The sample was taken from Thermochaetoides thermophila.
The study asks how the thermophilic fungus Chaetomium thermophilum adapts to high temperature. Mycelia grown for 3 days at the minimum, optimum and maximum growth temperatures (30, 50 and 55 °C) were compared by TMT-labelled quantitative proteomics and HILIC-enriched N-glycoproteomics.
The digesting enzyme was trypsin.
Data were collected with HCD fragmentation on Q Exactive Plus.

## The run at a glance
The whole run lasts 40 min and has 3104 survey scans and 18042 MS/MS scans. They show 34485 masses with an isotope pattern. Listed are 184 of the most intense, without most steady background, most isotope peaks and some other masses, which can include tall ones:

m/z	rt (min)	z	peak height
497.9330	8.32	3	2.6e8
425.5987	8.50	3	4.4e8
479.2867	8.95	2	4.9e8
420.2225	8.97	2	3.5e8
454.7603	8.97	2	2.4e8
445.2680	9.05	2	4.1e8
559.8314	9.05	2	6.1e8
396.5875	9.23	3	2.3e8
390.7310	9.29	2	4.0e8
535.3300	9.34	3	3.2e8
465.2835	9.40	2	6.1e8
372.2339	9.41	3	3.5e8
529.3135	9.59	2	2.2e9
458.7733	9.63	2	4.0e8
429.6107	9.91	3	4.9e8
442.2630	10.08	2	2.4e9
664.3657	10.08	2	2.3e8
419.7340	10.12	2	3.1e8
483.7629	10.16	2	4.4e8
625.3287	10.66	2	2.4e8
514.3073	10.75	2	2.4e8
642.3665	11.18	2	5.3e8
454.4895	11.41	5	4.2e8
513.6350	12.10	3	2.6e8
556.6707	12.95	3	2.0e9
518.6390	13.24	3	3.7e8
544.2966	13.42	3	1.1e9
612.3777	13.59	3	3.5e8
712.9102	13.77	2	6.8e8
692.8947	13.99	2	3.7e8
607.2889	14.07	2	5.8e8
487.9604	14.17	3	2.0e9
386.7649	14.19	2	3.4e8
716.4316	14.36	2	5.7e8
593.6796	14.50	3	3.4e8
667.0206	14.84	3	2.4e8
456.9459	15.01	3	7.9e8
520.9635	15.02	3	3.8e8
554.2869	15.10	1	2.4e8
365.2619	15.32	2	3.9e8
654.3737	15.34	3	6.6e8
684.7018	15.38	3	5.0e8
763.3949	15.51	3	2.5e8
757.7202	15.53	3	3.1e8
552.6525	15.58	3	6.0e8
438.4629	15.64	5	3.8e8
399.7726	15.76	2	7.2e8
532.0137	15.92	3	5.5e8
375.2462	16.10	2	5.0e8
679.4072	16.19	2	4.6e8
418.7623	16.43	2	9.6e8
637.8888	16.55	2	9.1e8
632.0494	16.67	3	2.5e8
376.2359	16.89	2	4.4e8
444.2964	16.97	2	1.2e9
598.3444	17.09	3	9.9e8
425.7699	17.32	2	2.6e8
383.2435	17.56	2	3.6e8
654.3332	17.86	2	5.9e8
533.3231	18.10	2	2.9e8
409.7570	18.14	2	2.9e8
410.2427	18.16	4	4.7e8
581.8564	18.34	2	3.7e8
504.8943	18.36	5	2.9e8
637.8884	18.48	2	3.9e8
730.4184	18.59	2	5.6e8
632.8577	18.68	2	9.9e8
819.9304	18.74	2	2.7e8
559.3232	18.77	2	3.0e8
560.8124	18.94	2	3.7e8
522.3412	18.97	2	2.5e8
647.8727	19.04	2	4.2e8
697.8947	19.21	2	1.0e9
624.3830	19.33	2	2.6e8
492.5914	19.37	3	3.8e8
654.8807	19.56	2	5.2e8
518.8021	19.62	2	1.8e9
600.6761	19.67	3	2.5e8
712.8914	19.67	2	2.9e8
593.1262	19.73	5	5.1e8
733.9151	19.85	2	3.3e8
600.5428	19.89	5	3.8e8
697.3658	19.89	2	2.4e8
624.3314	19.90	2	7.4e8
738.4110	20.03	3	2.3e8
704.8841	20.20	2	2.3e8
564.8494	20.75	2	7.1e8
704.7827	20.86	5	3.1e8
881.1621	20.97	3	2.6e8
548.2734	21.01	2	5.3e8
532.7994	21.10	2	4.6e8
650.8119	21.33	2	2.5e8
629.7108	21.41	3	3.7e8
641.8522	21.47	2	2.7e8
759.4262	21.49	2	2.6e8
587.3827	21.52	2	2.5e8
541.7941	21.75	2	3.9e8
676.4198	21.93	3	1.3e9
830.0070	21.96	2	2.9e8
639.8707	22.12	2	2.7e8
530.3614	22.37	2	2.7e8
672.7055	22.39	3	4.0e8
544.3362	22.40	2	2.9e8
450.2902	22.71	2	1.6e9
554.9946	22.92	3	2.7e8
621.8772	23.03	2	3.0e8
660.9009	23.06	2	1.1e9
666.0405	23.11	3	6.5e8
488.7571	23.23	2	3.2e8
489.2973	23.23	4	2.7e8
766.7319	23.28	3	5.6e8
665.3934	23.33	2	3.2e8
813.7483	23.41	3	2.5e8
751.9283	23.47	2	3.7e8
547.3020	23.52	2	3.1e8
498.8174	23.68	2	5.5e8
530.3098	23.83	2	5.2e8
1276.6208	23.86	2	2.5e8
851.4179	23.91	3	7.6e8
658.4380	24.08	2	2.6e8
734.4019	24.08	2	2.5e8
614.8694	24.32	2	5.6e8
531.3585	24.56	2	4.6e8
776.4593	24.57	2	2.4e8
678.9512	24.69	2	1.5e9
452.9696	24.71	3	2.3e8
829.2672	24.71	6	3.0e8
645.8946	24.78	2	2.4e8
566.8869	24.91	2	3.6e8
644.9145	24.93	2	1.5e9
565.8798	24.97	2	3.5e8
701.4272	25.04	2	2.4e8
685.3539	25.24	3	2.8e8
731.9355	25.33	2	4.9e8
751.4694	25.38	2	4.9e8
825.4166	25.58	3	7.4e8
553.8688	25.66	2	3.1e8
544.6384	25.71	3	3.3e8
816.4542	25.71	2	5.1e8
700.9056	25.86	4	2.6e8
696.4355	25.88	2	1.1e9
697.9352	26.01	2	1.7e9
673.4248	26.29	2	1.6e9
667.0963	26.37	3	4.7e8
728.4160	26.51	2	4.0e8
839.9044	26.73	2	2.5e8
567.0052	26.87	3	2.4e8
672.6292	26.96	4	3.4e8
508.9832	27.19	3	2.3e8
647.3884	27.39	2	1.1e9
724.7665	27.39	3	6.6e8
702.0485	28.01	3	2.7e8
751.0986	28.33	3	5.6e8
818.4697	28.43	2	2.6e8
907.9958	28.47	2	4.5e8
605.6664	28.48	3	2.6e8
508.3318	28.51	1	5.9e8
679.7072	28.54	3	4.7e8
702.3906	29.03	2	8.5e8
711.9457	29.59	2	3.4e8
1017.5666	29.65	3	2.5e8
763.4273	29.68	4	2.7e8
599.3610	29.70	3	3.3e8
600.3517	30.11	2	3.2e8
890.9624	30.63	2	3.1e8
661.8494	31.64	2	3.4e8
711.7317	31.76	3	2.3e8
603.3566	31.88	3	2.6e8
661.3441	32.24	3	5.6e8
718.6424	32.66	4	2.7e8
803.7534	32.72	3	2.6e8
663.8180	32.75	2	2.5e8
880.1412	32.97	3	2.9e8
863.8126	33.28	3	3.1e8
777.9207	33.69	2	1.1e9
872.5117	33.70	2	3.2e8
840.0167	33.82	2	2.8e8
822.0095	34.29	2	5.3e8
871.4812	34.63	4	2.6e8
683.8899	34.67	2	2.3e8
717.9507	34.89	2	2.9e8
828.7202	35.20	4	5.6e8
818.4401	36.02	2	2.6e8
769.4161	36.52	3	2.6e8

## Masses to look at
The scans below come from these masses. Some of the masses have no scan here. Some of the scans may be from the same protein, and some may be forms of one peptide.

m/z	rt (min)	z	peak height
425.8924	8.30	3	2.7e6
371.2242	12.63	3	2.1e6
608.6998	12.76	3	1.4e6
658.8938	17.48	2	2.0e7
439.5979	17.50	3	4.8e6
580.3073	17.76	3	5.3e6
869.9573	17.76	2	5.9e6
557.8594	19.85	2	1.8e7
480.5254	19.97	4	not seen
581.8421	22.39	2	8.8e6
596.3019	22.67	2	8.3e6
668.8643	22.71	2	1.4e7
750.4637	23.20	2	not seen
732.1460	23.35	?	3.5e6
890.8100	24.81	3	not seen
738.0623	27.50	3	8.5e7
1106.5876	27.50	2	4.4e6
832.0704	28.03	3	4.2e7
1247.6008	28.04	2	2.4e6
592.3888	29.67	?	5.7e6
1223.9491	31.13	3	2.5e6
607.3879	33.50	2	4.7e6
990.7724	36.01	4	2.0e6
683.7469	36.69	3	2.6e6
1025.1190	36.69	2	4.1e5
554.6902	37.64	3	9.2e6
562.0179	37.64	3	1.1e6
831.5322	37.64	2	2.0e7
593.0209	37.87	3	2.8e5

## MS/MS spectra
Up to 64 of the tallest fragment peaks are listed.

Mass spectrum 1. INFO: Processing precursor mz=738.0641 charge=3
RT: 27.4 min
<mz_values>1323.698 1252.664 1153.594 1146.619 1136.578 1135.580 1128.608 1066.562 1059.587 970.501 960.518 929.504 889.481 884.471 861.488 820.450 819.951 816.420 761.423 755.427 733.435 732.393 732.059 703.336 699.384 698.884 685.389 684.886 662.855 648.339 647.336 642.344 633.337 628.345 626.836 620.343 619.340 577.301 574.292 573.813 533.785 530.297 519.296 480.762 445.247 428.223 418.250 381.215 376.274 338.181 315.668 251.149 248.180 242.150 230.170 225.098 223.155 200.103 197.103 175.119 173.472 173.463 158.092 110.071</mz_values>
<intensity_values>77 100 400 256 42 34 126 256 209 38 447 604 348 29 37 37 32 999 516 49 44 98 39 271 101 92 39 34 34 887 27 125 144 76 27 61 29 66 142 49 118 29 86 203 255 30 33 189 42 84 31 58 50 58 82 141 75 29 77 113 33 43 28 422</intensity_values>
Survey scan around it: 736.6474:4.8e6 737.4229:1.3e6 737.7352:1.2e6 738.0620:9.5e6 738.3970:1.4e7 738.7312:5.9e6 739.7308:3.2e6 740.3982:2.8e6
Peak assignments: 175.12 = y1+; 445.25 = y4+; 574.29 = y5+; 703.34 = y6+; 816.42 = y7+; 929.50 = y8+; 1066.56 = y9+; 533.79 = y9++; 1153.59 = y10+; 577.30 = y10++; 1252.66 = y11+; 626.84 = y11++; 1323.70 = y12+; 418.25 = b2+; 519.30 = b3+; 648.34 = b4+; 761.42 = b5+; 889.48 = b6+; 960.52 = b7+; 1059.59 = b8+; 1146.62 = b9+; 642.34 = b10++; 698.88 = b11++; 755.43 = b12++; 819.95 = b13++; 884.47 = b14++; 158.09 = y1-NH3+; 428.22 = y4-NH3+; 1135.58 = y10-H2O+; 1136.58 = y10-NH3+; 1128.61 = b9-H2O+; 633.34 = b10-H2O++; 620.34 = a4+; 861.49 = a6+; 732.06 = p-H2O+++; 732.39 = p-NH3+++; 197.10 = int SH-CO; 200.10 = int QA; 223.16 = int HI-CO; 225.10 = int SH; 242.15 = int IQ; 251.15 = int HI; 338.18 = int SHI; 110.07 = H immonium; 230.17 = cleaved tag; 699.38 = b11++ iso1; 820.45 = b13++ iso1
Proposed peptides:
#1 [TMT6plex]-STTEIQAVSHIIEENGVR, 99%
From: Putative GTP binding protein (CTHT_0001700, G0RZ49, Chaetomium thermophilum)

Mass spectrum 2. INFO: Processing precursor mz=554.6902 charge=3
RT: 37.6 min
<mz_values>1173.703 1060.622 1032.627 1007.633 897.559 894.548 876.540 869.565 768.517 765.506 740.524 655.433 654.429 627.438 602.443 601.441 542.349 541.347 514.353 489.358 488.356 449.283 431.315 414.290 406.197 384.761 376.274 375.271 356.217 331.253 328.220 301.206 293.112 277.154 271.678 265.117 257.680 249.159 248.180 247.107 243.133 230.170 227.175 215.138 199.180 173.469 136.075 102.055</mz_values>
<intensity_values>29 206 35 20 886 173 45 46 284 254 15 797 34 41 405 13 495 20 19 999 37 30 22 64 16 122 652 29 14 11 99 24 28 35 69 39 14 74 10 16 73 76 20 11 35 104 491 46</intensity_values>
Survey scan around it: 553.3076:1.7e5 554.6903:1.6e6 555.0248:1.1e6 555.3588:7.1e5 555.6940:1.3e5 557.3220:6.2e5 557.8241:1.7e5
Peak assignments: 376.27 = y1+; 489.36 = y2+; 602.44 = y3+; 765.51 = y4+; 894.55 = y5+; 1007.63 = y6+; 301.21 = b1+; 414.29 = b2+; 542.35 = b3+; 655.43 = b4+; 768.52 = b5+; 897.56 = b6+; 1060.62 = b7+; 1173.70 = b8+; 876.54 = y5-H2O+; 514.35 = a3+; 627.44 = a4+; 740.52 = a5+; 869.57 = a6+; 1032.63 = a7+; 199.18 = int LL-CO; 215.14 = int LE-CO; 227.18 = int LL; 243.13 = int LE; 249.16 = int YL-CO; 265.12 = int EY-CO; 277.15 = int YL; 293.11 = int EY; 356.22 = int LLE; 406.20 = int LEY; 102.06 = E immonium; 136.08 = Y immonium; 230.17 = cleaved tag
Proposed peptides:
#1 [TMT6plex]-ALQLLEYLIK[TMT6plex], 99%
From: ENTH domain-containing protein (CTHT_0055380, G0SBZ9, Chaetomium thermophilum)

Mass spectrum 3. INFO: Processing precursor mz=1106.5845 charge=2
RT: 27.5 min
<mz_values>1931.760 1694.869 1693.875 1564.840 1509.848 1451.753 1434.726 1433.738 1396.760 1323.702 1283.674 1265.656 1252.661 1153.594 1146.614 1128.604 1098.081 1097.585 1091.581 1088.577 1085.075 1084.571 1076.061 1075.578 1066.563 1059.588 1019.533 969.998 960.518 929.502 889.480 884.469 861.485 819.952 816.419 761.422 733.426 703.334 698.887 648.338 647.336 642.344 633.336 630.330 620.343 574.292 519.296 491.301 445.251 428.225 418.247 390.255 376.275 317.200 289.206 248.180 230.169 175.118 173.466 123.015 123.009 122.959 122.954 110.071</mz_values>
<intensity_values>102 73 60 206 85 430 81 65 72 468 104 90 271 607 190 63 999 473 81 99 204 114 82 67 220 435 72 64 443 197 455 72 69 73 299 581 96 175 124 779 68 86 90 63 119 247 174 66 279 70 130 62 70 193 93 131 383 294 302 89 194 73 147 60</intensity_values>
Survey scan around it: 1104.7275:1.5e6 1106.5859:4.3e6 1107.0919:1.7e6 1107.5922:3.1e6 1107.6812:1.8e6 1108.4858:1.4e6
The same neutral mass as scan 1, at another charge and at about the same time. The peaks in common include that scan's y5+, y6+, y7+, y8+, y9+, y10+, y11+ and y12+.
Peak assignments: 175.12 = y1+; 445.25 = y4+; 574.29 = y5+; 703.33 = y6+; 816.42 = y7+; 929.50 = y8+; 1066.56 = y9+; 1153.59 = y10+; 1252.66 = y11+; 1323.70 = y12+; 1451.75 = y13+; 1564.84 = y14+; 1693.88 = y15+; 317.20 = b1+; 418.25 = b2+; 519.30 = b3+; 648.34 = b4+; 761.42 = b5+; 889.48 = b6+; 960.52 = b7+; 1059.59 = b8+; 1146.61 = b9+; 1283.67 = b10+; 642.34 = b10++; 1396.76 = b11+; 698.89 = b11++; 1509.85 = b12+; 819.95 = b13++; 884.47 = b14++; 970.00 = b16++; 1019.53 = b17++; 428.23 = y4-NH3+; 1433.74 = y13-H2O+; 1434.73 = y13-NH3+; 630.33 = b4-H2O+; 1128.60 = b9-H2O+; 1265.66 = b10-H2O+; 633.34 = b10-H2O++; 289.21 = a1+; 390.26 = a2+; 491.30 = a3+; 620.34 = a4+; 733.43 = a5+; 861.49 = a6+; 1097.59 = p-H2O++; 1098.08 = p-NH3++; 110.07 = H immonium; 230.17 = cleaved tag; 1694.87 = y15+ iso1
Proposed peptides:
#1 [TMT6plex]-STTEIQAVSHIIEENGVR, 90%
From: Putative GTP binding protein (CTHT_0001700, G0RZ49, Chaetomium thermophilum)

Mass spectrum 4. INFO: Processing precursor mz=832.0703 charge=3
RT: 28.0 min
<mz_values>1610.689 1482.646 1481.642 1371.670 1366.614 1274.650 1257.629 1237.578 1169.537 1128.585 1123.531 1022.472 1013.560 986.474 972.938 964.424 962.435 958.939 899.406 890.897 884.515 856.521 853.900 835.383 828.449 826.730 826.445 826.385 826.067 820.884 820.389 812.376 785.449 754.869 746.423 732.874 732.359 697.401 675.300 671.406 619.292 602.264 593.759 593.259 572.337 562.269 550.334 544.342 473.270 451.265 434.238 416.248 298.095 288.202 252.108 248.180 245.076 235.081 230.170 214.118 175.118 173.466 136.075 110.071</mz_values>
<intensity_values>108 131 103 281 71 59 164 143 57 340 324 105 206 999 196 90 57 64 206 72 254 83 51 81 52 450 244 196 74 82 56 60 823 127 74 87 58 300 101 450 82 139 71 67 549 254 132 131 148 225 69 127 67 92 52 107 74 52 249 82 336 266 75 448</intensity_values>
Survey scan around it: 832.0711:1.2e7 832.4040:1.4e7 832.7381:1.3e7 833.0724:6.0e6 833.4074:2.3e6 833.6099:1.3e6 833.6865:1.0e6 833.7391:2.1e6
Peak assignments: 175.12 = y1+; 288.20 = y2+; 451.27 = y3+; 550.33 = y4+; 697.40 = y5+; 826.45 = y6+; 986.47 = y7+; 1123.53 = y8+; 562.27 = y8++; 1237.58 = y9+; 619.29 = y9++; 1366.61 = y10+; 1481.64 = y11+; 1610.69 = y12+; 416.25 = b1+; 473.27 = b2+; 572.34 = b3+; 671.41 = b4+; 785.45 = b5+; 884.52 = b6+; 1013.56 = b7+; 1128.59 = b8+; 1257.63 = b9+; 1371.67 = b10+; 754.87 = b11++; 899.41 = b13++; 972.94 = b14++; 1022.47 = b15++; 434.24 = y3-NH3+; 675.30 = y10-NH3++; 890.90 = b13-NH3++; 964.42 = b14-NH3++; 544.34 = a3+; 856.52 = a6+; 826.07 = p-H2O+++; 214.12 = int VN; 245.08 = int ED; 252.11 = int NH; 298.10 = int HC[Carbamidomethyl]; 110.07 = H immonium; 136.08 = Y immonium; 230.17 = cleaved tag; 1482.65 = y11+ iso1
Proposed peptides:
#1 [TMT6plex]-WGVVNVEDENHC[Carbamidomethyl]EFVYLR, 99%
From: Putative GTP binding protein (CTHT_0001700, G0RZ49, Chaetomium thermophilum)

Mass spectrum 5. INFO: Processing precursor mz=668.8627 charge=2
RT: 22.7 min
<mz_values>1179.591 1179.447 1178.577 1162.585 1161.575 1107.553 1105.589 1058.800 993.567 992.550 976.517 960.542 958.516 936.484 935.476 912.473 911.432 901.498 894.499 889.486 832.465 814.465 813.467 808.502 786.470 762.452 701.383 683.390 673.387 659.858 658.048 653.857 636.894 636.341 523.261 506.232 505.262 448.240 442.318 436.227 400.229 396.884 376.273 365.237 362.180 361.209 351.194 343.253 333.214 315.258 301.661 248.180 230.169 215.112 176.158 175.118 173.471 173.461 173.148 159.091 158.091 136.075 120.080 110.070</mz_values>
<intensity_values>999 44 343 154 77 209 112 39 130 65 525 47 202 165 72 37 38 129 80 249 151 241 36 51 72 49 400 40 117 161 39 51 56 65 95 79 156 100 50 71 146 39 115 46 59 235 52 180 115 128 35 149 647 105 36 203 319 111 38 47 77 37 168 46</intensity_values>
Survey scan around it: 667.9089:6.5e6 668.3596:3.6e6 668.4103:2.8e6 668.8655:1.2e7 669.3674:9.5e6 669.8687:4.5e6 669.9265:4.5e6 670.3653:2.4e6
Peak assignments: 175.12 = y1+; 436.23 = y4+; 523.26 = y5+; 636.34 = y6+; 832.47 = y8+; 889.49 = y9+; 976.52 = y10+; 361.21 = b1+; 448.24 = b2+; 505.26 = b3+; 701.38 = b5+; 814.47 = b6+; 901.50 = b7+; 958.52 = b8+; 1105.59 = b9+; 158.09 = y1-NH3+; 215.11 = y2-NH3+; 362.18 = y3-NH3+; 506.23 = y5-NH3+; 333.21 = a1+; 673.39 = a5+; 786.47 = a6+; 659.86 = p-H2O++; 120.08 = F immonium; 230.17 = cleaved tag
Proposed peptides:
#1 [TMT6plex]-MSGPVISGFGR, 99%
From: Riboflavin kinase (CTHT_0041380, G0SA87, Chaetomium thermophilum)

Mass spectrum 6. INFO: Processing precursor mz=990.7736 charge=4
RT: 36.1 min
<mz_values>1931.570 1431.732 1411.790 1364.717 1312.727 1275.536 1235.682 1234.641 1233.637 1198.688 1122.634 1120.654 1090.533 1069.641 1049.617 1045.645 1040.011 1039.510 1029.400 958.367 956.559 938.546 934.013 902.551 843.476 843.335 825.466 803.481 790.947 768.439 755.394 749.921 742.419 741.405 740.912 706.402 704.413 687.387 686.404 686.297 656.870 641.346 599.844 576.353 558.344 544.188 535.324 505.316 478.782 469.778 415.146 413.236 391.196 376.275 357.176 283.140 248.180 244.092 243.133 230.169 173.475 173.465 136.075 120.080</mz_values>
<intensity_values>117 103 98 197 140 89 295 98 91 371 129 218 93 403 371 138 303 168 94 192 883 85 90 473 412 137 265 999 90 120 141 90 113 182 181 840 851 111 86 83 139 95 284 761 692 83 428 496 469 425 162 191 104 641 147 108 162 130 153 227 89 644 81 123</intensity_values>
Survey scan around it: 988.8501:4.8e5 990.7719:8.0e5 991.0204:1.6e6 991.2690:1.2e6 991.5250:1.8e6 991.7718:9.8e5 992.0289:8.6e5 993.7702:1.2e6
Peak assignments: 376.28 = y1+; 505.32 = y2+; 576.35 = y3+; 704.41 = y4+; 803.48 = y5+; 902.55 = y6+; 1049.62 = y7+; 1120.65 = y8+; 1235.68 = y9+; 1364.72 = y10+; 1039.51 = y17++; 558.34 = b3+; 843.48 = b6+; 956.56 = b7+; 1069.64 = b8+; 1198.69 = b9+; 1312.73 = b10+; 1411.79 = b11+; 686.40 = y4-H2O+; 687.39 = y4-NH3+; 825.47 = b6-H2O+; 938.55 = b7-H2O+; 243.13 = int LE; 244.09 = int EN; 357.18 = int LEN; 415.15 = int PSDD; 544.19 = int PSDDE; 641.35 = int PSTILE; 120.08 = F immonium; 230.17 = cleaved tag; 1040.01 = y17++ iso1
Proposed peptides:
#1 [TMT6plex]-NTLPSTILENVSVLATPSDDEGLEDAFVVQAEK[TMT6plex], 99%
From: Coatomer subunit gamma (CTHT_0012100, G0S125, Chaetomium thermophilum)

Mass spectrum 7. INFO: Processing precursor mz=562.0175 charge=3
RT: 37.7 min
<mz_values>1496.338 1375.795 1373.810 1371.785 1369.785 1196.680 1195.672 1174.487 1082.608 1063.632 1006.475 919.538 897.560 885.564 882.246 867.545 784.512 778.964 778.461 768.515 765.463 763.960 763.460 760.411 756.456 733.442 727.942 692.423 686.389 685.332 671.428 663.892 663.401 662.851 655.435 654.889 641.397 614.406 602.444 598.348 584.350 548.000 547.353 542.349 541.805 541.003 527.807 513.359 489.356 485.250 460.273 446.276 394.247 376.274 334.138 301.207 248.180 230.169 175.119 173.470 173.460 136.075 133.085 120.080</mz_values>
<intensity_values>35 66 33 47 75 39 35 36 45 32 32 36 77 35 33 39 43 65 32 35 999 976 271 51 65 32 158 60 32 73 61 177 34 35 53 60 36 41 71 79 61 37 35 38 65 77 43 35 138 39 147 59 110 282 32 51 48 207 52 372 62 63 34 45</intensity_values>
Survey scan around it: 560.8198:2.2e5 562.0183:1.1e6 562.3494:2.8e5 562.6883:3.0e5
Peak assignments: 376.27 = y1+; 489.36 = y2+; 602.44 = y3+; 692.42 = y9++; 301.21 = b1+; 542.35 = b3+; 655.44 = b4+; 768.52 = b5+; 919.54 = b6+; 1082.61 = b7+; 1195.67 = b8+; 136.08 = Y immonium; 230.17 = cleaved tag; 1196.68 = b8+ iso1
Proposed peptides:
#1 [TMT6plex]-ALQLLEYLIK[TMT6plex] with a sodium ion in place of a proton (+21.982 Da); the site is not settled, 40%
From: ENTH domain-containing protein (CTHT_0055380, G0SBZ9, Chaetomium thermophilum), if the peptide is right

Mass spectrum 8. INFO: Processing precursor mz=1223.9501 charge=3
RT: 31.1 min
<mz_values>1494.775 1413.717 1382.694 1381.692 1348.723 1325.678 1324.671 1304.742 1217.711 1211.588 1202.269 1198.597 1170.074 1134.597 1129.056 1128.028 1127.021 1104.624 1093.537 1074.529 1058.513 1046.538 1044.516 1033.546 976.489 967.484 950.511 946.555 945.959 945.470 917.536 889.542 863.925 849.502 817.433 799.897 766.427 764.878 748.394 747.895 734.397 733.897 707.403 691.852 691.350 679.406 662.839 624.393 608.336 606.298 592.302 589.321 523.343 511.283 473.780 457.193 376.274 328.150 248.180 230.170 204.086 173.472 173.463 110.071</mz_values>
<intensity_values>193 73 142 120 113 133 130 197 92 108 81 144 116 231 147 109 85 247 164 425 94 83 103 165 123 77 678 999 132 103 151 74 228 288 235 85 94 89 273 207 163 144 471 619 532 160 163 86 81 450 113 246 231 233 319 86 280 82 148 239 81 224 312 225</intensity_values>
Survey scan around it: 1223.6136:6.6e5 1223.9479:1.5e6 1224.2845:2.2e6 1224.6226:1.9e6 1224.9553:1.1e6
Peak assignments: 376.27 = y1+; 523.34 = y2+; 766.43 = y4+; 950.51 = y6+; 1198.60 = y8+; 589.32 = b3+; 817.43 = b5+; 1074.53 = b7+; 1211.59 = b8+; 606.30 = b8++; 1324.67 = b9+; 662.84 = b9++; 1381.69 = b10+; 691.35 = b10++; 1494.78 = b11+; 747.90 = b11++; 1033.55 = y7-CH4SO+; 1134.60 = y8-CH4SO+; 1348.72 = y10-CH4SO+; 1170.07 = b19-H2O++; 1046.54 = a7+; 328.15 = int PET; 457.19 = int PETE; 110.07 = H immonium; 230.17 = cleaved tag; 691.85 = b10++ iso1; 748.39 = b11++ iso1; 1325.68 = b9+ iso1; 1382.69 = b10+ iso1
Proposed peptides:
#1 [TMT6plex]-LMDIDQEHLGIPETEYAATITM[Oxidation]PSNEFK[TMT6plex] with an M+2 precursor, 90%
From: Proliferating cell nuclear antigen (CTHT_0061010, G0SF70, Chaetomium thermophilum)

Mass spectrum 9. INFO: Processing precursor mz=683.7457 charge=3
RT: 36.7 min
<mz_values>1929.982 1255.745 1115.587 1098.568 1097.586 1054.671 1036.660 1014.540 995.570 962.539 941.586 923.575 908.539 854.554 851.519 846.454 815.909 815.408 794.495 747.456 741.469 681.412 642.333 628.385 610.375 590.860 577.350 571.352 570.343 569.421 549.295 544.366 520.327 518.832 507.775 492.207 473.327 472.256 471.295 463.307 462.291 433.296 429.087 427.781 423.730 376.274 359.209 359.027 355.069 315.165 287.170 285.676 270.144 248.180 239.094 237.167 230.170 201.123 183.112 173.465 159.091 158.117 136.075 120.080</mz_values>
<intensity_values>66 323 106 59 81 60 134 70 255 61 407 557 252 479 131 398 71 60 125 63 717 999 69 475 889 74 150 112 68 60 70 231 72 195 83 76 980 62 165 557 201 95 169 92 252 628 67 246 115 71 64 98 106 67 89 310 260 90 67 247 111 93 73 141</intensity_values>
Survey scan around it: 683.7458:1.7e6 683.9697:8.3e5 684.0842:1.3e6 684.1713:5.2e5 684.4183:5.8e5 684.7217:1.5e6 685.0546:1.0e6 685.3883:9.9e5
Peak assignments: 376.27 = y1+; 463.31 = y2+; 610.38 = y3+; 681.41 = y4+; 794.50 = y5+; 851.52 = y6+; 908.54 = y7+; 995.57 = y8+; 628.39 = b4+; 741.47 = b5+; 854.55 = b6+; 941.59 = b7+; 1054.67 = b8+; 1255.75 = b11+; 923.58 = b7-H2O+; 1036.66 = b8-H2O+; 183.11 = int LS-H2O; 201.12 = int LS; 315.17 = int LSGG; 120.08 = F immonium; 230.17 = cleaved tag
Proposed peptides:
#1 [TMT6plex]-IVGEILSLSGGIAFSK[TMT6plex], 99%
From: NCT transcriptional regulatory complex subunit B (CTHT_0012330, G0S148, Chaetomium thermophilum)

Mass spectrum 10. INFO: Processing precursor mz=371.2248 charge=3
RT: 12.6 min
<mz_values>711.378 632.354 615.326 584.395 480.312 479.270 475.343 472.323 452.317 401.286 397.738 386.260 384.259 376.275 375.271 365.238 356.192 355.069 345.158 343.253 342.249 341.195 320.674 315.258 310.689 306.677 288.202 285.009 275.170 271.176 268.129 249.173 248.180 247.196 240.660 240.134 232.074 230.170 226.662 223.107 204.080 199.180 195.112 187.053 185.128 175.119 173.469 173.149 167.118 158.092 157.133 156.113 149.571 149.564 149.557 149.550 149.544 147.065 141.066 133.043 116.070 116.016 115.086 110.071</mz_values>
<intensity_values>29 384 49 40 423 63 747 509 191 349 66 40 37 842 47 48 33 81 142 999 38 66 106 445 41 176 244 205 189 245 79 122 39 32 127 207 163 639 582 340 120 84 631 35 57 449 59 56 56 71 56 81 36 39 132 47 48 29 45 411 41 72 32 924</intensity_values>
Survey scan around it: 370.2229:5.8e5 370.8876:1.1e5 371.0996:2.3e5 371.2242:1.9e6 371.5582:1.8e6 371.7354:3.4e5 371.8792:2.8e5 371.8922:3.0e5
Peak assignments: 175.12 = y1+; 288.20 = y2+; 401.29 = y3+; 472.32 = y4+; 632.35 = y5+; 343.25 = b1+; 480.31 = b2+; 240.66 = b2++; 320.67 = b3++; 711.38 = b4+; 356.19 = b4++; 158.09 = y1-NH3+; 271.18 = y2-NH3+; 384.26 = y3-NH3+; 615.33 = y5-NH3+; 315.26 = a1+; 452.32 = a2+; 157.13 = int AI-CO; 185.13 = int AI; 204.08 = int C[Carbamidomethyl]A-CO; 232.07 = int C[Carbamidomethyl]A; 345.16 = int C[Carbamidomethyl]AI; 110.07 = H immonium; 133.04 = C(cam) immonium; 230.17 = cleaved tag
Proposed peptides:
#1 [TMT6plex]-LHC[Carbamidomethyl]AIIR, 99%
From: Pre-rRNA-processing protein RIX1 (CTHT_0025150, G0S5R0, Chaetomium thermophilum)

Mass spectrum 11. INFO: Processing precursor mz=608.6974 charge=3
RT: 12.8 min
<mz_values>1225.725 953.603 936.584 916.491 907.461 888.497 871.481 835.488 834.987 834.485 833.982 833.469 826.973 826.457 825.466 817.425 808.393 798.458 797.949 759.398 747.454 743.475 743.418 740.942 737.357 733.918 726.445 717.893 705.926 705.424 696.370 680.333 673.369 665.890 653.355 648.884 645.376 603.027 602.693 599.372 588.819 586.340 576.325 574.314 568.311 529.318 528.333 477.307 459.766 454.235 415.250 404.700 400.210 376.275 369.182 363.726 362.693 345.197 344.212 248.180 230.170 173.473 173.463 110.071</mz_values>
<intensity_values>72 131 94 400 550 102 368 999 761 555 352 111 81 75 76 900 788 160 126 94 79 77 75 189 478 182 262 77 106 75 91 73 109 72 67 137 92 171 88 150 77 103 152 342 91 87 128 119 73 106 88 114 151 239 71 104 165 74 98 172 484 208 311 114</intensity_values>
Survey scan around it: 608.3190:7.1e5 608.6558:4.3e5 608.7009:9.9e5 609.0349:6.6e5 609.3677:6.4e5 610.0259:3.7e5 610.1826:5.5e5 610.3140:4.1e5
Peak assignments: 376.28 = y1+; 743.48 = y4+; 953.60 = y6+; 477.31 = y6++; 1225.73 = y9+; 648.88 = y10++; 705.42 = y11++; 740.94 = y12++; 344.21 = b1+; 415.25 = b2+; 528.33 = b3+; 599.37 = b4+; 743.42 = b6+; 871.48 = b7+; 726.45 = y4-NH3+; 363.73 = y4-NH3++; 936.58 = y6-NH3+; 602.69 = p-H2O+++; 603.03 = p-NH3+++; 230.17 = cleaved tag; 705.93 = y11++ iso1
Proposed peptides:
#1 [TMT6plex]-NALASGQPLPNRK[TMT6plex], 99%
From: GTPase-activating protein gyp2-like protein (CTHT_0007900, G0RZW8, Chaetomium thermophilum)

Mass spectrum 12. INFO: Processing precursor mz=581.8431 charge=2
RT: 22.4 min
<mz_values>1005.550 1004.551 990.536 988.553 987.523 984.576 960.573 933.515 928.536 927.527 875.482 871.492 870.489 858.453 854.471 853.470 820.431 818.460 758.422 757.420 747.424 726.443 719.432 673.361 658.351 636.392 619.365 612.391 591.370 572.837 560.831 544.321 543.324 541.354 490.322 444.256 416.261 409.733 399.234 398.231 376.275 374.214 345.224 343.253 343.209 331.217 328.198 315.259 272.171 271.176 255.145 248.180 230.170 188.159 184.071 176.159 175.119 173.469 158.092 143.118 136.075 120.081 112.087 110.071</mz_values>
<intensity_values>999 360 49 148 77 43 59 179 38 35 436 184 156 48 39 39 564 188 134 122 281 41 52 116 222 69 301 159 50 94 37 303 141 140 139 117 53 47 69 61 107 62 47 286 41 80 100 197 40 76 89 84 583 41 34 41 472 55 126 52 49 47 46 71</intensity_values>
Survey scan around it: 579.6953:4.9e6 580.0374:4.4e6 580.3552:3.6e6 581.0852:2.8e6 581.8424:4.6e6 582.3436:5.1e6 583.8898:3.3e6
Peak assignments: 175.12 = y1+; 345.22 = y3+; 416.26 = y4+; 544.32 = y5+; 673.36 = y6+; 820.43 = y7+; 343.25 = b1+; 490.32 = b2+; 619.37 = b3+; 747.42 = b4+; 818.46 = b5+; 875.48 = b6+; 158.09 = y1-NH3+; 271.18 = y2-NH3+; 328.20 = y3-NH3+; 399.23 = y4-NH3+; 858.45 = b6-NH3+; 315.26 = a1+; 591.37 = a3+; 719.43 = a4+; 572.84 = p-H2O++; 112.09 = R-NH3 immonium; 120.08 = F immonium; 230.17 = cleaved tag
Proposed peptides:
#1 [TMT6plex]-IFEQAGLR, 99%
From: Alpha N-terminal protein methyltransferase 1 (CTHT_0027750, G0S781, Chaetomium thermophilum)

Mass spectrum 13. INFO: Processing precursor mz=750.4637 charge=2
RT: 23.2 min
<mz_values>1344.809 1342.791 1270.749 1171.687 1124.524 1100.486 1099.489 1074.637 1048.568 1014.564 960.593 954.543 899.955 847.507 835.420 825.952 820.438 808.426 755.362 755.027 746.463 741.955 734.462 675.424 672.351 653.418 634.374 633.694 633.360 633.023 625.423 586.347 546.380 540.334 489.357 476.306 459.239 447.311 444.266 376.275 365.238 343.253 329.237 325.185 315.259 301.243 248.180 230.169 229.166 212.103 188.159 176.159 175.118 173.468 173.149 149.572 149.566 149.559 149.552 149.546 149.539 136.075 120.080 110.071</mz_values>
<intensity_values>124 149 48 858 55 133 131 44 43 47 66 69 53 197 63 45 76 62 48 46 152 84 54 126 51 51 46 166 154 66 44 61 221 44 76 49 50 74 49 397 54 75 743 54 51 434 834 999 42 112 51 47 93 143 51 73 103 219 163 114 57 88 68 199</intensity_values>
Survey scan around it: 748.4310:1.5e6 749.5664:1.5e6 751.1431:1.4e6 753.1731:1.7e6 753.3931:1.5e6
Peak assignments: 376.28 = y1+; 489.36 = y2+; 546.38 = y3+; 675.42 = y4+; 746.46 = y5+; 847.51 = y6+; 960.59 = y7+; 1074.64 = y8+; 1171.69 = y9+; 586.35 = y9++; 329.24 = b1+; 540.33 = b3+; 653.42 = b4+; 954.54 = b7+; 301.24 = a1+; 625.42 = a4+; 741.96 = p-NH3++; 325.19 = int PNI; 230.17 = cleaved tag
Proposed peptides:
#1 [TMT6plex]-VPNITAEGLK[TMT6plex], 99%
From: F-box domain-containing protein (CTHT_0028420, G0S7K0, Chaetomium thermophilum)

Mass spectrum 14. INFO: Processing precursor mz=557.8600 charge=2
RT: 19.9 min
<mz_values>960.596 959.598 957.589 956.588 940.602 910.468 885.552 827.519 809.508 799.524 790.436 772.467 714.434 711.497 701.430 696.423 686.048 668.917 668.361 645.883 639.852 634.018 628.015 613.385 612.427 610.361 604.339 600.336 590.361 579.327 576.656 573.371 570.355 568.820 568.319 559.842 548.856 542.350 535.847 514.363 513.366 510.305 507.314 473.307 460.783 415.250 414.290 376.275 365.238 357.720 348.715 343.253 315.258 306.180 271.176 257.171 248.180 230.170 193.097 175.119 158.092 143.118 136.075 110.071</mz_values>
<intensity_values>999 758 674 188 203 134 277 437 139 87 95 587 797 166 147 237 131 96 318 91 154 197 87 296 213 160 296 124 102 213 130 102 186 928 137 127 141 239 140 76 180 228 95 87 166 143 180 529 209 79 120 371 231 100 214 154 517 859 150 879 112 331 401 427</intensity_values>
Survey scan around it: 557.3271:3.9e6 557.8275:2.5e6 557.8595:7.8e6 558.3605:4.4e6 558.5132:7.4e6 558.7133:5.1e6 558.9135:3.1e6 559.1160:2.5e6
Peak assignments: 175.12 = y1+; 573.37 = y5+; 701.43 = y6+; 772.47 = y7+; 343.25 = b1+; 414.29 = b2+; 542.35 = b3+; 613.39 = b4+; 714.43 = b5+; 827.52 = b6+; 940.60 = b7+; 158.09 = y1-NH3+; 271.18 = y2-NH3+; 696.42 = b5-H2O+; 809.51 = b6-H2O+; 315.26 = a1+; 799.52 = a6+; 548.86 = p-H2O++; 230.17 = cleaved tag
Proposed peptides:
#1 [TMT6plex]-LAQATILR, 99%
From: MICOS complex subunit MIC12 (CTHT_0051960, G0SDJ0, Chaetomium thermophilum)

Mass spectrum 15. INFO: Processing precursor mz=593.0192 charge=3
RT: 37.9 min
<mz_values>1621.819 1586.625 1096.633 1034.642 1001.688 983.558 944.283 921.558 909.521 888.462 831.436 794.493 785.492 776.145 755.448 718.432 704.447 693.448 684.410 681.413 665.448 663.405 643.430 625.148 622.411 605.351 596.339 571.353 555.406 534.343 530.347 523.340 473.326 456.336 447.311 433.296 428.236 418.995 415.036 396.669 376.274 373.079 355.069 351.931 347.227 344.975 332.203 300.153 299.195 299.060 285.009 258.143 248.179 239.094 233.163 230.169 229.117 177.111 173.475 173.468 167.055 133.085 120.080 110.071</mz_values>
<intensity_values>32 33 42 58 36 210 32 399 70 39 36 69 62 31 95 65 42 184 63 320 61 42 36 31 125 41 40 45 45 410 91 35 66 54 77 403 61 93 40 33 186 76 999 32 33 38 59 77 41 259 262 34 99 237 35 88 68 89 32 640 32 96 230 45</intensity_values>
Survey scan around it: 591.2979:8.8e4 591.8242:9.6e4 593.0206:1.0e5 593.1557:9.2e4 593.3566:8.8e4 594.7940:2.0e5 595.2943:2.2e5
Peak assignments: no ion series assigned
Proposed peptides: no reliable match

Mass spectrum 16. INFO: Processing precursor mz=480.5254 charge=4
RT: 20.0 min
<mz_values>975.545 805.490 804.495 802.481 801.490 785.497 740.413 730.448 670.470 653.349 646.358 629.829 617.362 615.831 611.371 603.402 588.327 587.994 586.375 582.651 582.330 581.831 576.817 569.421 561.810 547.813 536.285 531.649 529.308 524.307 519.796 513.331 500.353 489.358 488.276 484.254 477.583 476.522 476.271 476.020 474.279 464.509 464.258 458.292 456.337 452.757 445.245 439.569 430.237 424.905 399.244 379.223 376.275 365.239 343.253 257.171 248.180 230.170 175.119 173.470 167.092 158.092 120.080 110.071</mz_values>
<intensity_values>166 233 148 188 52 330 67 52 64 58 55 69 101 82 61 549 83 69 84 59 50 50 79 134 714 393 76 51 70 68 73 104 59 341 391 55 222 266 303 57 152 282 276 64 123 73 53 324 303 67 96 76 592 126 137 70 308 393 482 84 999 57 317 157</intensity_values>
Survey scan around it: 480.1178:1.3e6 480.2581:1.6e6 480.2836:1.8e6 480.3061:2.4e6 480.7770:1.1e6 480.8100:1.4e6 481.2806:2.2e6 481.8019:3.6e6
Peak assignments: 376.28 = y1+; 489.36 = y2+; 603.40 = y3+; 399.24 = y4++; 581.83 = y7++; 646.36 = y8++; 343.25 = b1+; 379.22 = b4++; 452.76 = b5++; 975.55 = b6+; 488.28 = b6++; 561.81 = b7++; 439.57 = b8+++; 477.58 = b9+++; 586.38 = y3-NH3+; 611.37 = b3-NH3+; 740.41 = b4-NH3+; 476.02 = p-H2O++++; 476.27 = p-NH3++++; 110.07 = H immonium; 120.08 = F immonium; 230.17 = cleaved tag; 476.52 = p-NH3++++ iso1; 582.33 = y7++ iso1
Proposed peptides:
#1 [TMT6plex]-IREEFAFH[Carbamidomethyl]NLK[TMT6plex], 90%
From: Putative GTP binding protein (CTHT_0001700, G0RZ49, Chaetomium thermophilum)

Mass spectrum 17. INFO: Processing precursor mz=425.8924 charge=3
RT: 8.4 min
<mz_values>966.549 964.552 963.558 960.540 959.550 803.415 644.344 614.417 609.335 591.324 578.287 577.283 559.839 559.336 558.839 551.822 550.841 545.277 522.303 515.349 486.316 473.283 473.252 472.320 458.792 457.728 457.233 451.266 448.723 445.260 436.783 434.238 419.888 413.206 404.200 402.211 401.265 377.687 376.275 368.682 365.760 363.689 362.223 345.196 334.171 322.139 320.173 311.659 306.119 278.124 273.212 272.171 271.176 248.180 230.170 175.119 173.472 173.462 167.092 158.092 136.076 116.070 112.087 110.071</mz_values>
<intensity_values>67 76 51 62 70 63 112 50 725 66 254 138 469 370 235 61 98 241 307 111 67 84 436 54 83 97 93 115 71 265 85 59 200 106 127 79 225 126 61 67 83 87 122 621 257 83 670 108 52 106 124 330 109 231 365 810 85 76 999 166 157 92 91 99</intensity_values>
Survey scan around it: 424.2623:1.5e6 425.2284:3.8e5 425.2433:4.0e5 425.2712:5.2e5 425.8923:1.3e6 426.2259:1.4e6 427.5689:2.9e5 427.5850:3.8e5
Peak assignments: 175.12 = y1+; 451.27 = y3+; 522.30 = y4+; 609.34 = y5+; 803.42 = y6+; 402.21 = y6++; 345.20 = b1+; 473.25 = b2+; 334.17 = b3++; 377.69 = b4++; 413.21 = b5++; 158.09 = y1-NH3+; 271.18 = y2-NH3+; 434.24 = y3-NH3+; 591.32 = y5-H2O+; 457.23 = y7-H2O++; 457.73 = y7-NH3++; 368.68 = b4-H2O++; 404.20 = b5-H2O++; 445.26 = a2+; 419.89 = p-H2O+++; 322.14 = int SAY; 110.07 = H immonium; 112.09 = R-NH3 immonium; 136.08 = Y immonium; 230.17 = cleaved tag
Proposed peptides:
#1 [TMT6plex]-DQH[Carbamidomethyl]SAYLR, 90%
From: Putative GTP binding protein (CTHT_0001700, G0RZ49, Chaetomium thermophilum)

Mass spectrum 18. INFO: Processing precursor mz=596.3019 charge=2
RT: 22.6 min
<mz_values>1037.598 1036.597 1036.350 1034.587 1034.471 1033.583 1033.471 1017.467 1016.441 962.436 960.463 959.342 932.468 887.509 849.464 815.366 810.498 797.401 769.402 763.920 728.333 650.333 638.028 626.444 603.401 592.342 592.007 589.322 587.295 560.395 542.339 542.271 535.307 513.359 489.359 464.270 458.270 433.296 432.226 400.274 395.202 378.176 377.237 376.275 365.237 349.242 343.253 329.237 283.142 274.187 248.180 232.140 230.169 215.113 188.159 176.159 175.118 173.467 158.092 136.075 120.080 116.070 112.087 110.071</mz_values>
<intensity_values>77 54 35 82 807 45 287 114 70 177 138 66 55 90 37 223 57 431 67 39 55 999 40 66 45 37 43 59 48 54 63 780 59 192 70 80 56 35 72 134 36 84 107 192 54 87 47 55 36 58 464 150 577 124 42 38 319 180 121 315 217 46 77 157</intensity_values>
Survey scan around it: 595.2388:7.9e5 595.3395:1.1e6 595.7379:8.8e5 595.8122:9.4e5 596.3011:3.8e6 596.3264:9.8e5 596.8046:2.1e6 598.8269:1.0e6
Peak assignments: 175.12 = y1+; 232.14 = y2+; 395.20 = y3+; 542.27 = y4+; 728.33 = y6+; 815.37 = y7+; 377.24 = b1+; 464.27 = b2+; 535.31 = b3+; 650.33 = b4+; 797.40 = b5+; 960.46 = b6+; 158.09 = y1-NH3+; 215.11 = y2-NH3+; 378.18 = y3-NH3+; 349.24 = a1+; 769.40 = a5+; 932.47 = a6+; 587.30 = p-H2O++; 112.09 = R-NH3 immonium; 120.08 = F immonium; 136.08 = Y immonium; 230.17 = cleaved tag
Proposed peptides:
#1 [TMT6plex]-FSADFYGR, 99%
From: Riboflavin kinase (CTHT_0041380, G0SA87, Chaetomium thermophilum)

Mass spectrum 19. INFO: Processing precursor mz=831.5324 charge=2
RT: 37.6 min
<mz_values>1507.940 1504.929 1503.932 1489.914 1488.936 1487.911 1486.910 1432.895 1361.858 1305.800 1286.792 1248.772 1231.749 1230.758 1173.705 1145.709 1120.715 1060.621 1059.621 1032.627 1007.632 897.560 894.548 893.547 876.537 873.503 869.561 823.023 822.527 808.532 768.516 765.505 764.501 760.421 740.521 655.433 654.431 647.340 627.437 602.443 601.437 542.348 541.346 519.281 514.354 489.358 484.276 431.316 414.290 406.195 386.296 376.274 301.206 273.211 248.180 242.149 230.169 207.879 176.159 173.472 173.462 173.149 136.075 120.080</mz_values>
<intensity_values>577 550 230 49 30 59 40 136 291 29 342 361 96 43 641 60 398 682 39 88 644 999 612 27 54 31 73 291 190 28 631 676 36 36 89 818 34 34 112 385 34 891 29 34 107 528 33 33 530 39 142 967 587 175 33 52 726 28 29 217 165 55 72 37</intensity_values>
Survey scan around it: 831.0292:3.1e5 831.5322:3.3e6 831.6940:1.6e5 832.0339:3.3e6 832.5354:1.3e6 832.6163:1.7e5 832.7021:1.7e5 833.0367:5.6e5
The same neutral mass as scan 2, at another charge and at about the same time. Recurring here: that scan's b7+, b8+, y1+, y2+, y3+, y4+, y5+ and y6+.
Peak assignments: 376.27 = y1+; 489.36 = y2+; 602.44 = y3+; 765.51 = y4+; 894.55 = y5+; 1007.63 = y6+; 1120.72 = y7+; 1248.77 = y8+; 1361.86 = y9+; 301.21 = b1+; 414.29 = b2+; 542.35 = b3+; 655.43 = b4+; 768.52 = b5+; 897.56 = b6+; 1060.62 = b7+; 1173.71 = b8+; 1286.79 = b9+; 876.54 = y5-H2O+; 1230.76 = y8-H2O+; 1231.75 = y8-NH3+; 273.21 = a1+; 386.30 = a2+; 514.35 = a3+; 627.44 = a4+; 740.52 = a5+; 869.56 = a6+; 1032.63 = a7+; 1145.71 = a8+; 822.53 = p-H2O++; 823.02 = p-NH3++; 242.15 = int LQ; 406.20 = int LEY; 484.28 = int QLLE; 519.28 = int LLEY; 136.08 = Y immonium; 230.17 = cleaved tag
Proposed peptides:
#1 [TMT6plex]-ALQLLEYLIK[TMT6plex], 99%
From: ENTH domain-containing protein (CTHT_0055380, G0SBZ9, Chaetomium thermophilum)

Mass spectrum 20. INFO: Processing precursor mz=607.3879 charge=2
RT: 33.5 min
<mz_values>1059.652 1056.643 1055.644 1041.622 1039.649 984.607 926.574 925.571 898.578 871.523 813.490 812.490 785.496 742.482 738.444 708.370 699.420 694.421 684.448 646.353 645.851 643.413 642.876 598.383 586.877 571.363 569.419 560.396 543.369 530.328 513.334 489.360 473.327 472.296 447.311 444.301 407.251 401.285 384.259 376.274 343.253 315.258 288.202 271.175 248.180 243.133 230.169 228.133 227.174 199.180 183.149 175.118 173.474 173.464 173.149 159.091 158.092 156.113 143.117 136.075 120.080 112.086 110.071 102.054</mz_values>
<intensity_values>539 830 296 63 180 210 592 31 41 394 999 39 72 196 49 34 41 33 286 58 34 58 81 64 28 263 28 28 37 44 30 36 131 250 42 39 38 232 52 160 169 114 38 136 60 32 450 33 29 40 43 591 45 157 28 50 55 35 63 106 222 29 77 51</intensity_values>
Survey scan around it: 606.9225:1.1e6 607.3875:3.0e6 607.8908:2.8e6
Peak assignments: 175.12 = y1+; 288.20 = y2+; 401.29 = y3+; 530.33 = y4+; 643.41 = y5+; 742.48 = y6+; 871.52 = y7+; 343.25 = b1+; 472.30 = b2+; 571.36 = b3+; 684.45 = b4+; 813.49 = b5+; 926.57 = b6+; 1039.65 = b7+; 158.09 = y1-NH3+; 271.18 = y2-NH3+; 384.26 = y3-NH3+; 315.26 = a1+; 444.30 = a2+; 543.37 = a3+; 785.50 = a5+; 898.58 = a6+; 598.38 = p-H2O++; 199.18 = int LI-CO; 227.17 = int LI; 243.13 = int LE; 102.05 = E immonium; 112.09 = R-NH3 immonium; 230.17 = cleaved tag
Proposed peptides:
#1 [TMT6plex]-LEVLELIR, 99%
From: F-box domain-containing protein (CTHT_0028420, G0S7K0, Chaetomium thermophilum)

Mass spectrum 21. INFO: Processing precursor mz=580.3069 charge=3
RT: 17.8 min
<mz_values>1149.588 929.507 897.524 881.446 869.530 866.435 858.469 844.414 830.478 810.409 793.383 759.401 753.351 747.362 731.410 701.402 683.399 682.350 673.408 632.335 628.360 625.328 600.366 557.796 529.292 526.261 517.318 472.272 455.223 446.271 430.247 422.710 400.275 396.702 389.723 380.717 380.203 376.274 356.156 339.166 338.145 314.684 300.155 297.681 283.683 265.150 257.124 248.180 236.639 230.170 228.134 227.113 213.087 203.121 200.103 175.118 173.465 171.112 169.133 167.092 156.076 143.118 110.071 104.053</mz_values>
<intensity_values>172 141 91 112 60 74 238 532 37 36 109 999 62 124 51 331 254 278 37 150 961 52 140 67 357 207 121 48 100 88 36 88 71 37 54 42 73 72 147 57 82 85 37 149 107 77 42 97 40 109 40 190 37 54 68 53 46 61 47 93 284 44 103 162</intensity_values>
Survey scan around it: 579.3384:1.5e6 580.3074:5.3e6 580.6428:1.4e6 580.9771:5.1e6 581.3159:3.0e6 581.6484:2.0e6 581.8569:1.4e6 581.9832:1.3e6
Peak assignments: 156.08 = y1+; 227.11 = y2+; 356.16 = y3+; 455.22 = y4+; 526.26 = y5+; 625.33 = y6+; 682.35 = y7+; 810.41 = y8+; 881.45 = y9+; 472.27 = b2+; 529.29 = b3+; 628.36 = b4+; 759.40 = b5+; 858.47 = b6+; 929.51 = b7+; 338.15 = y3-H2O+; 793.38 = y8-NH3+; 396.70 = y8-H2O++; 600.37 = a4+; 731.41 = a5+; 830.48 = a6+; 143.12 = int VA-CO; 171.11 = int VA; 200.10 = int AQ; 228.13 = int GVA; 257.12 = int AQG; 300.16 = int AVE; 104.05 = M immonium; 110.07 = H immonium; 230.17 = cleaved tag
Proposed peptides:
#1 [TMT6plex]-NQGVMVAQGVAVEAH, 99%
From: Fe2OG dioxygenase domain-containing protein (CTHT_0058300, G0SCS9, Chaetomium thermophilum)

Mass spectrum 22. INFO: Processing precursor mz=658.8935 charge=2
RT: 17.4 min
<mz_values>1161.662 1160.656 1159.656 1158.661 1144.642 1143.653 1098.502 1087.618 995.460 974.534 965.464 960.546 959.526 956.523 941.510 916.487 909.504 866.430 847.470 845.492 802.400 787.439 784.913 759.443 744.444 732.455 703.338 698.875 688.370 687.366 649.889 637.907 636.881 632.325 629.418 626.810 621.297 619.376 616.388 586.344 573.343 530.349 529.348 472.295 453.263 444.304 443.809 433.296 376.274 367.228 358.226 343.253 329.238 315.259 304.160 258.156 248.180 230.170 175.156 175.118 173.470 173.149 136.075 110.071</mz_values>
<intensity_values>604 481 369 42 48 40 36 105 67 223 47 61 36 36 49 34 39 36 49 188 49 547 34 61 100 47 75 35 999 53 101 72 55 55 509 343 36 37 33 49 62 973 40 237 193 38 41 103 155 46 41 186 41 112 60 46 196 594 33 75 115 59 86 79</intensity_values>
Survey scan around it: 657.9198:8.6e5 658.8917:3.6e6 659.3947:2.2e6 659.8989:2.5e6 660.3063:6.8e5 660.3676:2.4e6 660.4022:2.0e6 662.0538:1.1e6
Peak assignments: 376.27 = y1+; 433.30 = y2+; 530.35 = y3+; 629.42 = y4+; 744.44 = y5+; 845.49 = y6+; 974.53 = y7+; 343.25 = b1+; 472.30 = b2+; 573.34 = b3+; 688.37 = b4+; 787.44 = b5+; 941.51 = b7+; 956.52 = y7-H2O+; 315.26 = a1+; 444.30 = a2+; 759.44 = a5+; 649.89 = p-H2O++; 230.17 = cleaved tag
Proposed peptides:
#1 [TMT6plex]-LETDVPGK[TMT6plex], 99%
From: Coatomer subunit gamma (CTHT_0012100, G0S125, Chaetomium thermophilum)

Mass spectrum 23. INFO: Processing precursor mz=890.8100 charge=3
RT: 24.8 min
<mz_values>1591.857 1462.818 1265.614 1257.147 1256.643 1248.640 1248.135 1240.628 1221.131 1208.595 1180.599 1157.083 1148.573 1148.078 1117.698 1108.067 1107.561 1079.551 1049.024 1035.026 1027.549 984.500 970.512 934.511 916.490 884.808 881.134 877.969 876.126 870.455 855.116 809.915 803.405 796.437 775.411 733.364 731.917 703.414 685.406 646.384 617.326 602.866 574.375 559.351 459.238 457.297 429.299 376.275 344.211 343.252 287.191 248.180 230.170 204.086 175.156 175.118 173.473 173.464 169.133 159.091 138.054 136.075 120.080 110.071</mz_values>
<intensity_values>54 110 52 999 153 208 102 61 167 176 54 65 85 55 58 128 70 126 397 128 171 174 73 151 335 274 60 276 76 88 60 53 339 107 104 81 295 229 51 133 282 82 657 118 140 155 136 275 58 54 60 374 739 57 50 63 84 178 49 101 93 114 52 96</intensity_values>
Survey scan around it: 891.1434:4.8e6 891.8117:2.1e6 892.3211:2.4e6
Peak assignments: 376.28 = y1+; 574.38 = y3+; 703.41 = y4+; 1117.70 = y6+; 559.35 = y6++; 602.87 = y7++; 646.38 = y8++; 1462.82 = y10+; 731.92 = y10++; 1591.86 = y11+; 796.44 = y11++; 877.97 = y12++; 934.51 = y13++; 1027.55 = y14++; 1107.56 = y15++; 287.19 = b1+; 344.21 = b2+; 457.30 = b3+; 617.33 = b4+; 803.41 = b5+; 916.49 = b6+; 1079.55 = b7+; 1208.60 = b8+; 1265.61 = b9+; 984.50 = b14++; 1049.02 = b15++; 1148.08 = b17++; 685.41 = y4-H2O+; 429.30 = a3+; 775.41 = a5+; 1180.60 = a8+; 884.81 = p-H2O+++; 136.08 = Y immonium; 159.09 = W immonium; 230.17 = cleaved tag; 1108.07 = y15++ iso1; 1148.57 = b17++ iso1
Proposed peptides:
#1 [TMT6plex]-GGLC[Carbamidomethyl]WLYEGNSSGK[TMT6plex]EPTK[TMT6plex], 99%
From: Pectate lyase (CTHT_0049540, G0SBA7, Chaetomium thermophilum)

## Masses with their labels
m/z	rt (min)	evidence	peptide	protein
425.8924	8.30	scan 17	[TMT6plex]-DQH[Carbamidomethyl]SAYLR	Putative GTP binding protein (G0RZ49)
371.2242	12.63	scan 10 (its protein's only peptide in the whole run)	[TMT6plex]-LHC[Carbamidomethyl]AIIR	Pre-rRNA-processing protein RIX1 (G0S5R0) (rests on one peptide)
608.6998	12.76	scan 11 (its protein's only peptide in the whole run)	[TMT6plex]-NALASGQPLPNRK[TMT6plex]	GTPase-activating protein gyp2-like protein (G0RZW8) (rests on one peptide)
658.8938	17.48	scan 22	[TMT6plex]-LETDVPGK[TMT6plex]	Coatomer subunit gamma (G0S125)
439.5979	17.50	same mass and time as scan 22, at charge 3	[TMT6plex]-LETDVPGK[TMT6plex]	Coatomer subunit gamma (G0S125)
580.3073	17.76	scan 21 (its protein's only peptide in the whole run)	[TMT6plex]-NQGVMVAQGVAVEAH	Fe2OG dioxygenase domain-containing protein (G0SCS9) (rests on one peptide)
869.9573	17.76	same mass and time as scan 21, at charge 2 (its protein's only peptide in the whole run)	[TMT6plex]-NQGVMVAQGVAVEAH	Fe2OG dioxygenase domain-containing protein (G0SCS9) (rests on one peptide)
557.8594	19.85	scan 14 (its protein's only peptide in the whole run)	[TMT6plex]-LAQATILR	MICOS complex subunit MIC12 (G0SDJ0) (rests on one peptide)
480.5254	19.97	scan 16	[TMT6plex]-IREEFAFH[Carbamidomethyl]NLK[TMT6plex]	Putative GTP binding protein (G0RZ49)
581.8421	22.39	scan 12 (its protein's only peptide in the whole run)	[TMT6plex]-IFEQAGLR	Alpha N-terminal protein methyltransferase 1 (G0S781) (rests on one peptide)
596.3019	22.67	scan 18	[TMT6plex]-FSADFYGR	Riboflavin kinase (G0SA87)
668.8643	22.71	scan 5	[TMT6plex]-MSGPVISGFGR	Riboflavin kinase (G0SA87)
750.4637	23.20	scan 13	[TMT6plex]-VPNITAEGLK[TMT6plex]	F-box domain-containing protein (G0S7K0)
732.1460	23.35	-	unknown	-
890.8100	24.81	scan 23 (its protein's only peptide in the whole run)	[TMT6plex]-GGLC[Carbamidomethyl]WLYEGNSSGK[TMT6plex]EPTK[TMT6plex]	Pectate lyase (G0SBA7) (rests on one peptide)
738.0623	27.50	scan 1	[TMT6plex]-STTEIQAVSHIIEENGVR	Putative GTP binding protein (G0RZ49)
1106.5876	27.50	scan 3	[TMT6plex]-STTEIQAVSHIIEENGVR	Putative GTP binding protein (G0RZ49)
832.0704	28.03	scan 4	[TMT6plex]-WGVVNVEDENHC[Carbamidomethyl]EFVYLR	Putative GTP binding protein (G0RZ49)
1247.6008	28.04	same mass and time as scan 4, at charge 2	[TMT6plex]-WGVVNVEDENHC[Carbamidomethyl]EFVYLR	Putative GTP binding protein (G0RZ49)
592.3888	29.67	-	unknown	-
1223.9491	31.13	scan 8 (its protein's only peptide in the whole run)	[TMT6plex]-LMDIDQEHLGIPETEYAATITM[Oxidation]PSNEFK[TMT6plex] with an M+2 precursor	CTHT_0061010 (rests on one peptide)
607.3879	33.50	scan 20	[TMT6plex]-LEVLELIR	F-box domain-containing protein (G0S7K0)
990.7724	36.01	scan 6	[TMT6plex]-NTLPSTILENVSVLATPSDDEGLEDAFVVQAEK[TMT6plex]	Coatomer subunit gamma (G0S125)
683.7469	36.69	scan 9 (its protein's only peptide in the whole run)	[TMT6plex]-IVGEILSLSGGIAFSK[TMT6plex]	NCT transcriptional regulatory complex subunit B (G0S148) (rests on one peptide)
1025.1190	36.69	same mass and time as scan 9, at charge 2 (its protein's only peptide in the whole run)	[TMT6plex]-IVGEILSLSGGIAFSK[TMT6plex]	NCT transcriptional regulatory complex subunit B (G0S148) (rests on one peptide)
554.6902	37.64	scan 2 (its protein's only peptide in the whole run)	[TMT6plex]-ALQLLEYLIK[TMT6plex]	ENTH domain-containing protein (G0SBZ9) (rests on one peptide)
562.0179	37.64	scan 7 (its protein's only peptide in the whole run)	[TMT6plex]-ALQLLEYLIK[TMT6plex] and a sodium ion in place of a proton (+21.982 Da), position not fixed by the fragments (only a guess)	ENTH domain-containing protein (G0SBZ9), if the peptide is right (rests on one peptide)
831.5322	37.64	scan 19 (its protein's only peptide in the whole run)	[TMT6plex]-ALQLLEYLIK[TMT6plex]	ENTH domain-containing protein (G0SBZ9) (rests on one peptide)
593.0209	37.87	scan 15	unknown	-

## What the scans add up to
- Scans 1, 3, 4, 16 and 17: 4 peptides of Putative GTP binding protein (CTHT_0001700, G0RZ49, Chaetomium thermophilum). These scans cover residues 74-91, 121-128, 197-207 and 256-273 of its 343 residues.
- Scans 5 and 18: 2 peptides of Riboflavin kinase (CTHT_0041380, G0SA87, Chaetomium thermophilum). These scans cover residues 24-34 and 119-126 of its 230 residues.
- Scans 6 and 22: 2 peptides of Coatomer subunit gamma (CTHT_0012100, G0S125, Chaetomium thermophilum). These scans cover residues 706-746 of its 917 residues.
- Scans 13 and 20: 2 peptides of F-box domain-containing protein (CTHT_0028420, G0S7K0, Chaetomium thermophilum). These scans cover residues 247-254 and 308-317 of its 744 residues.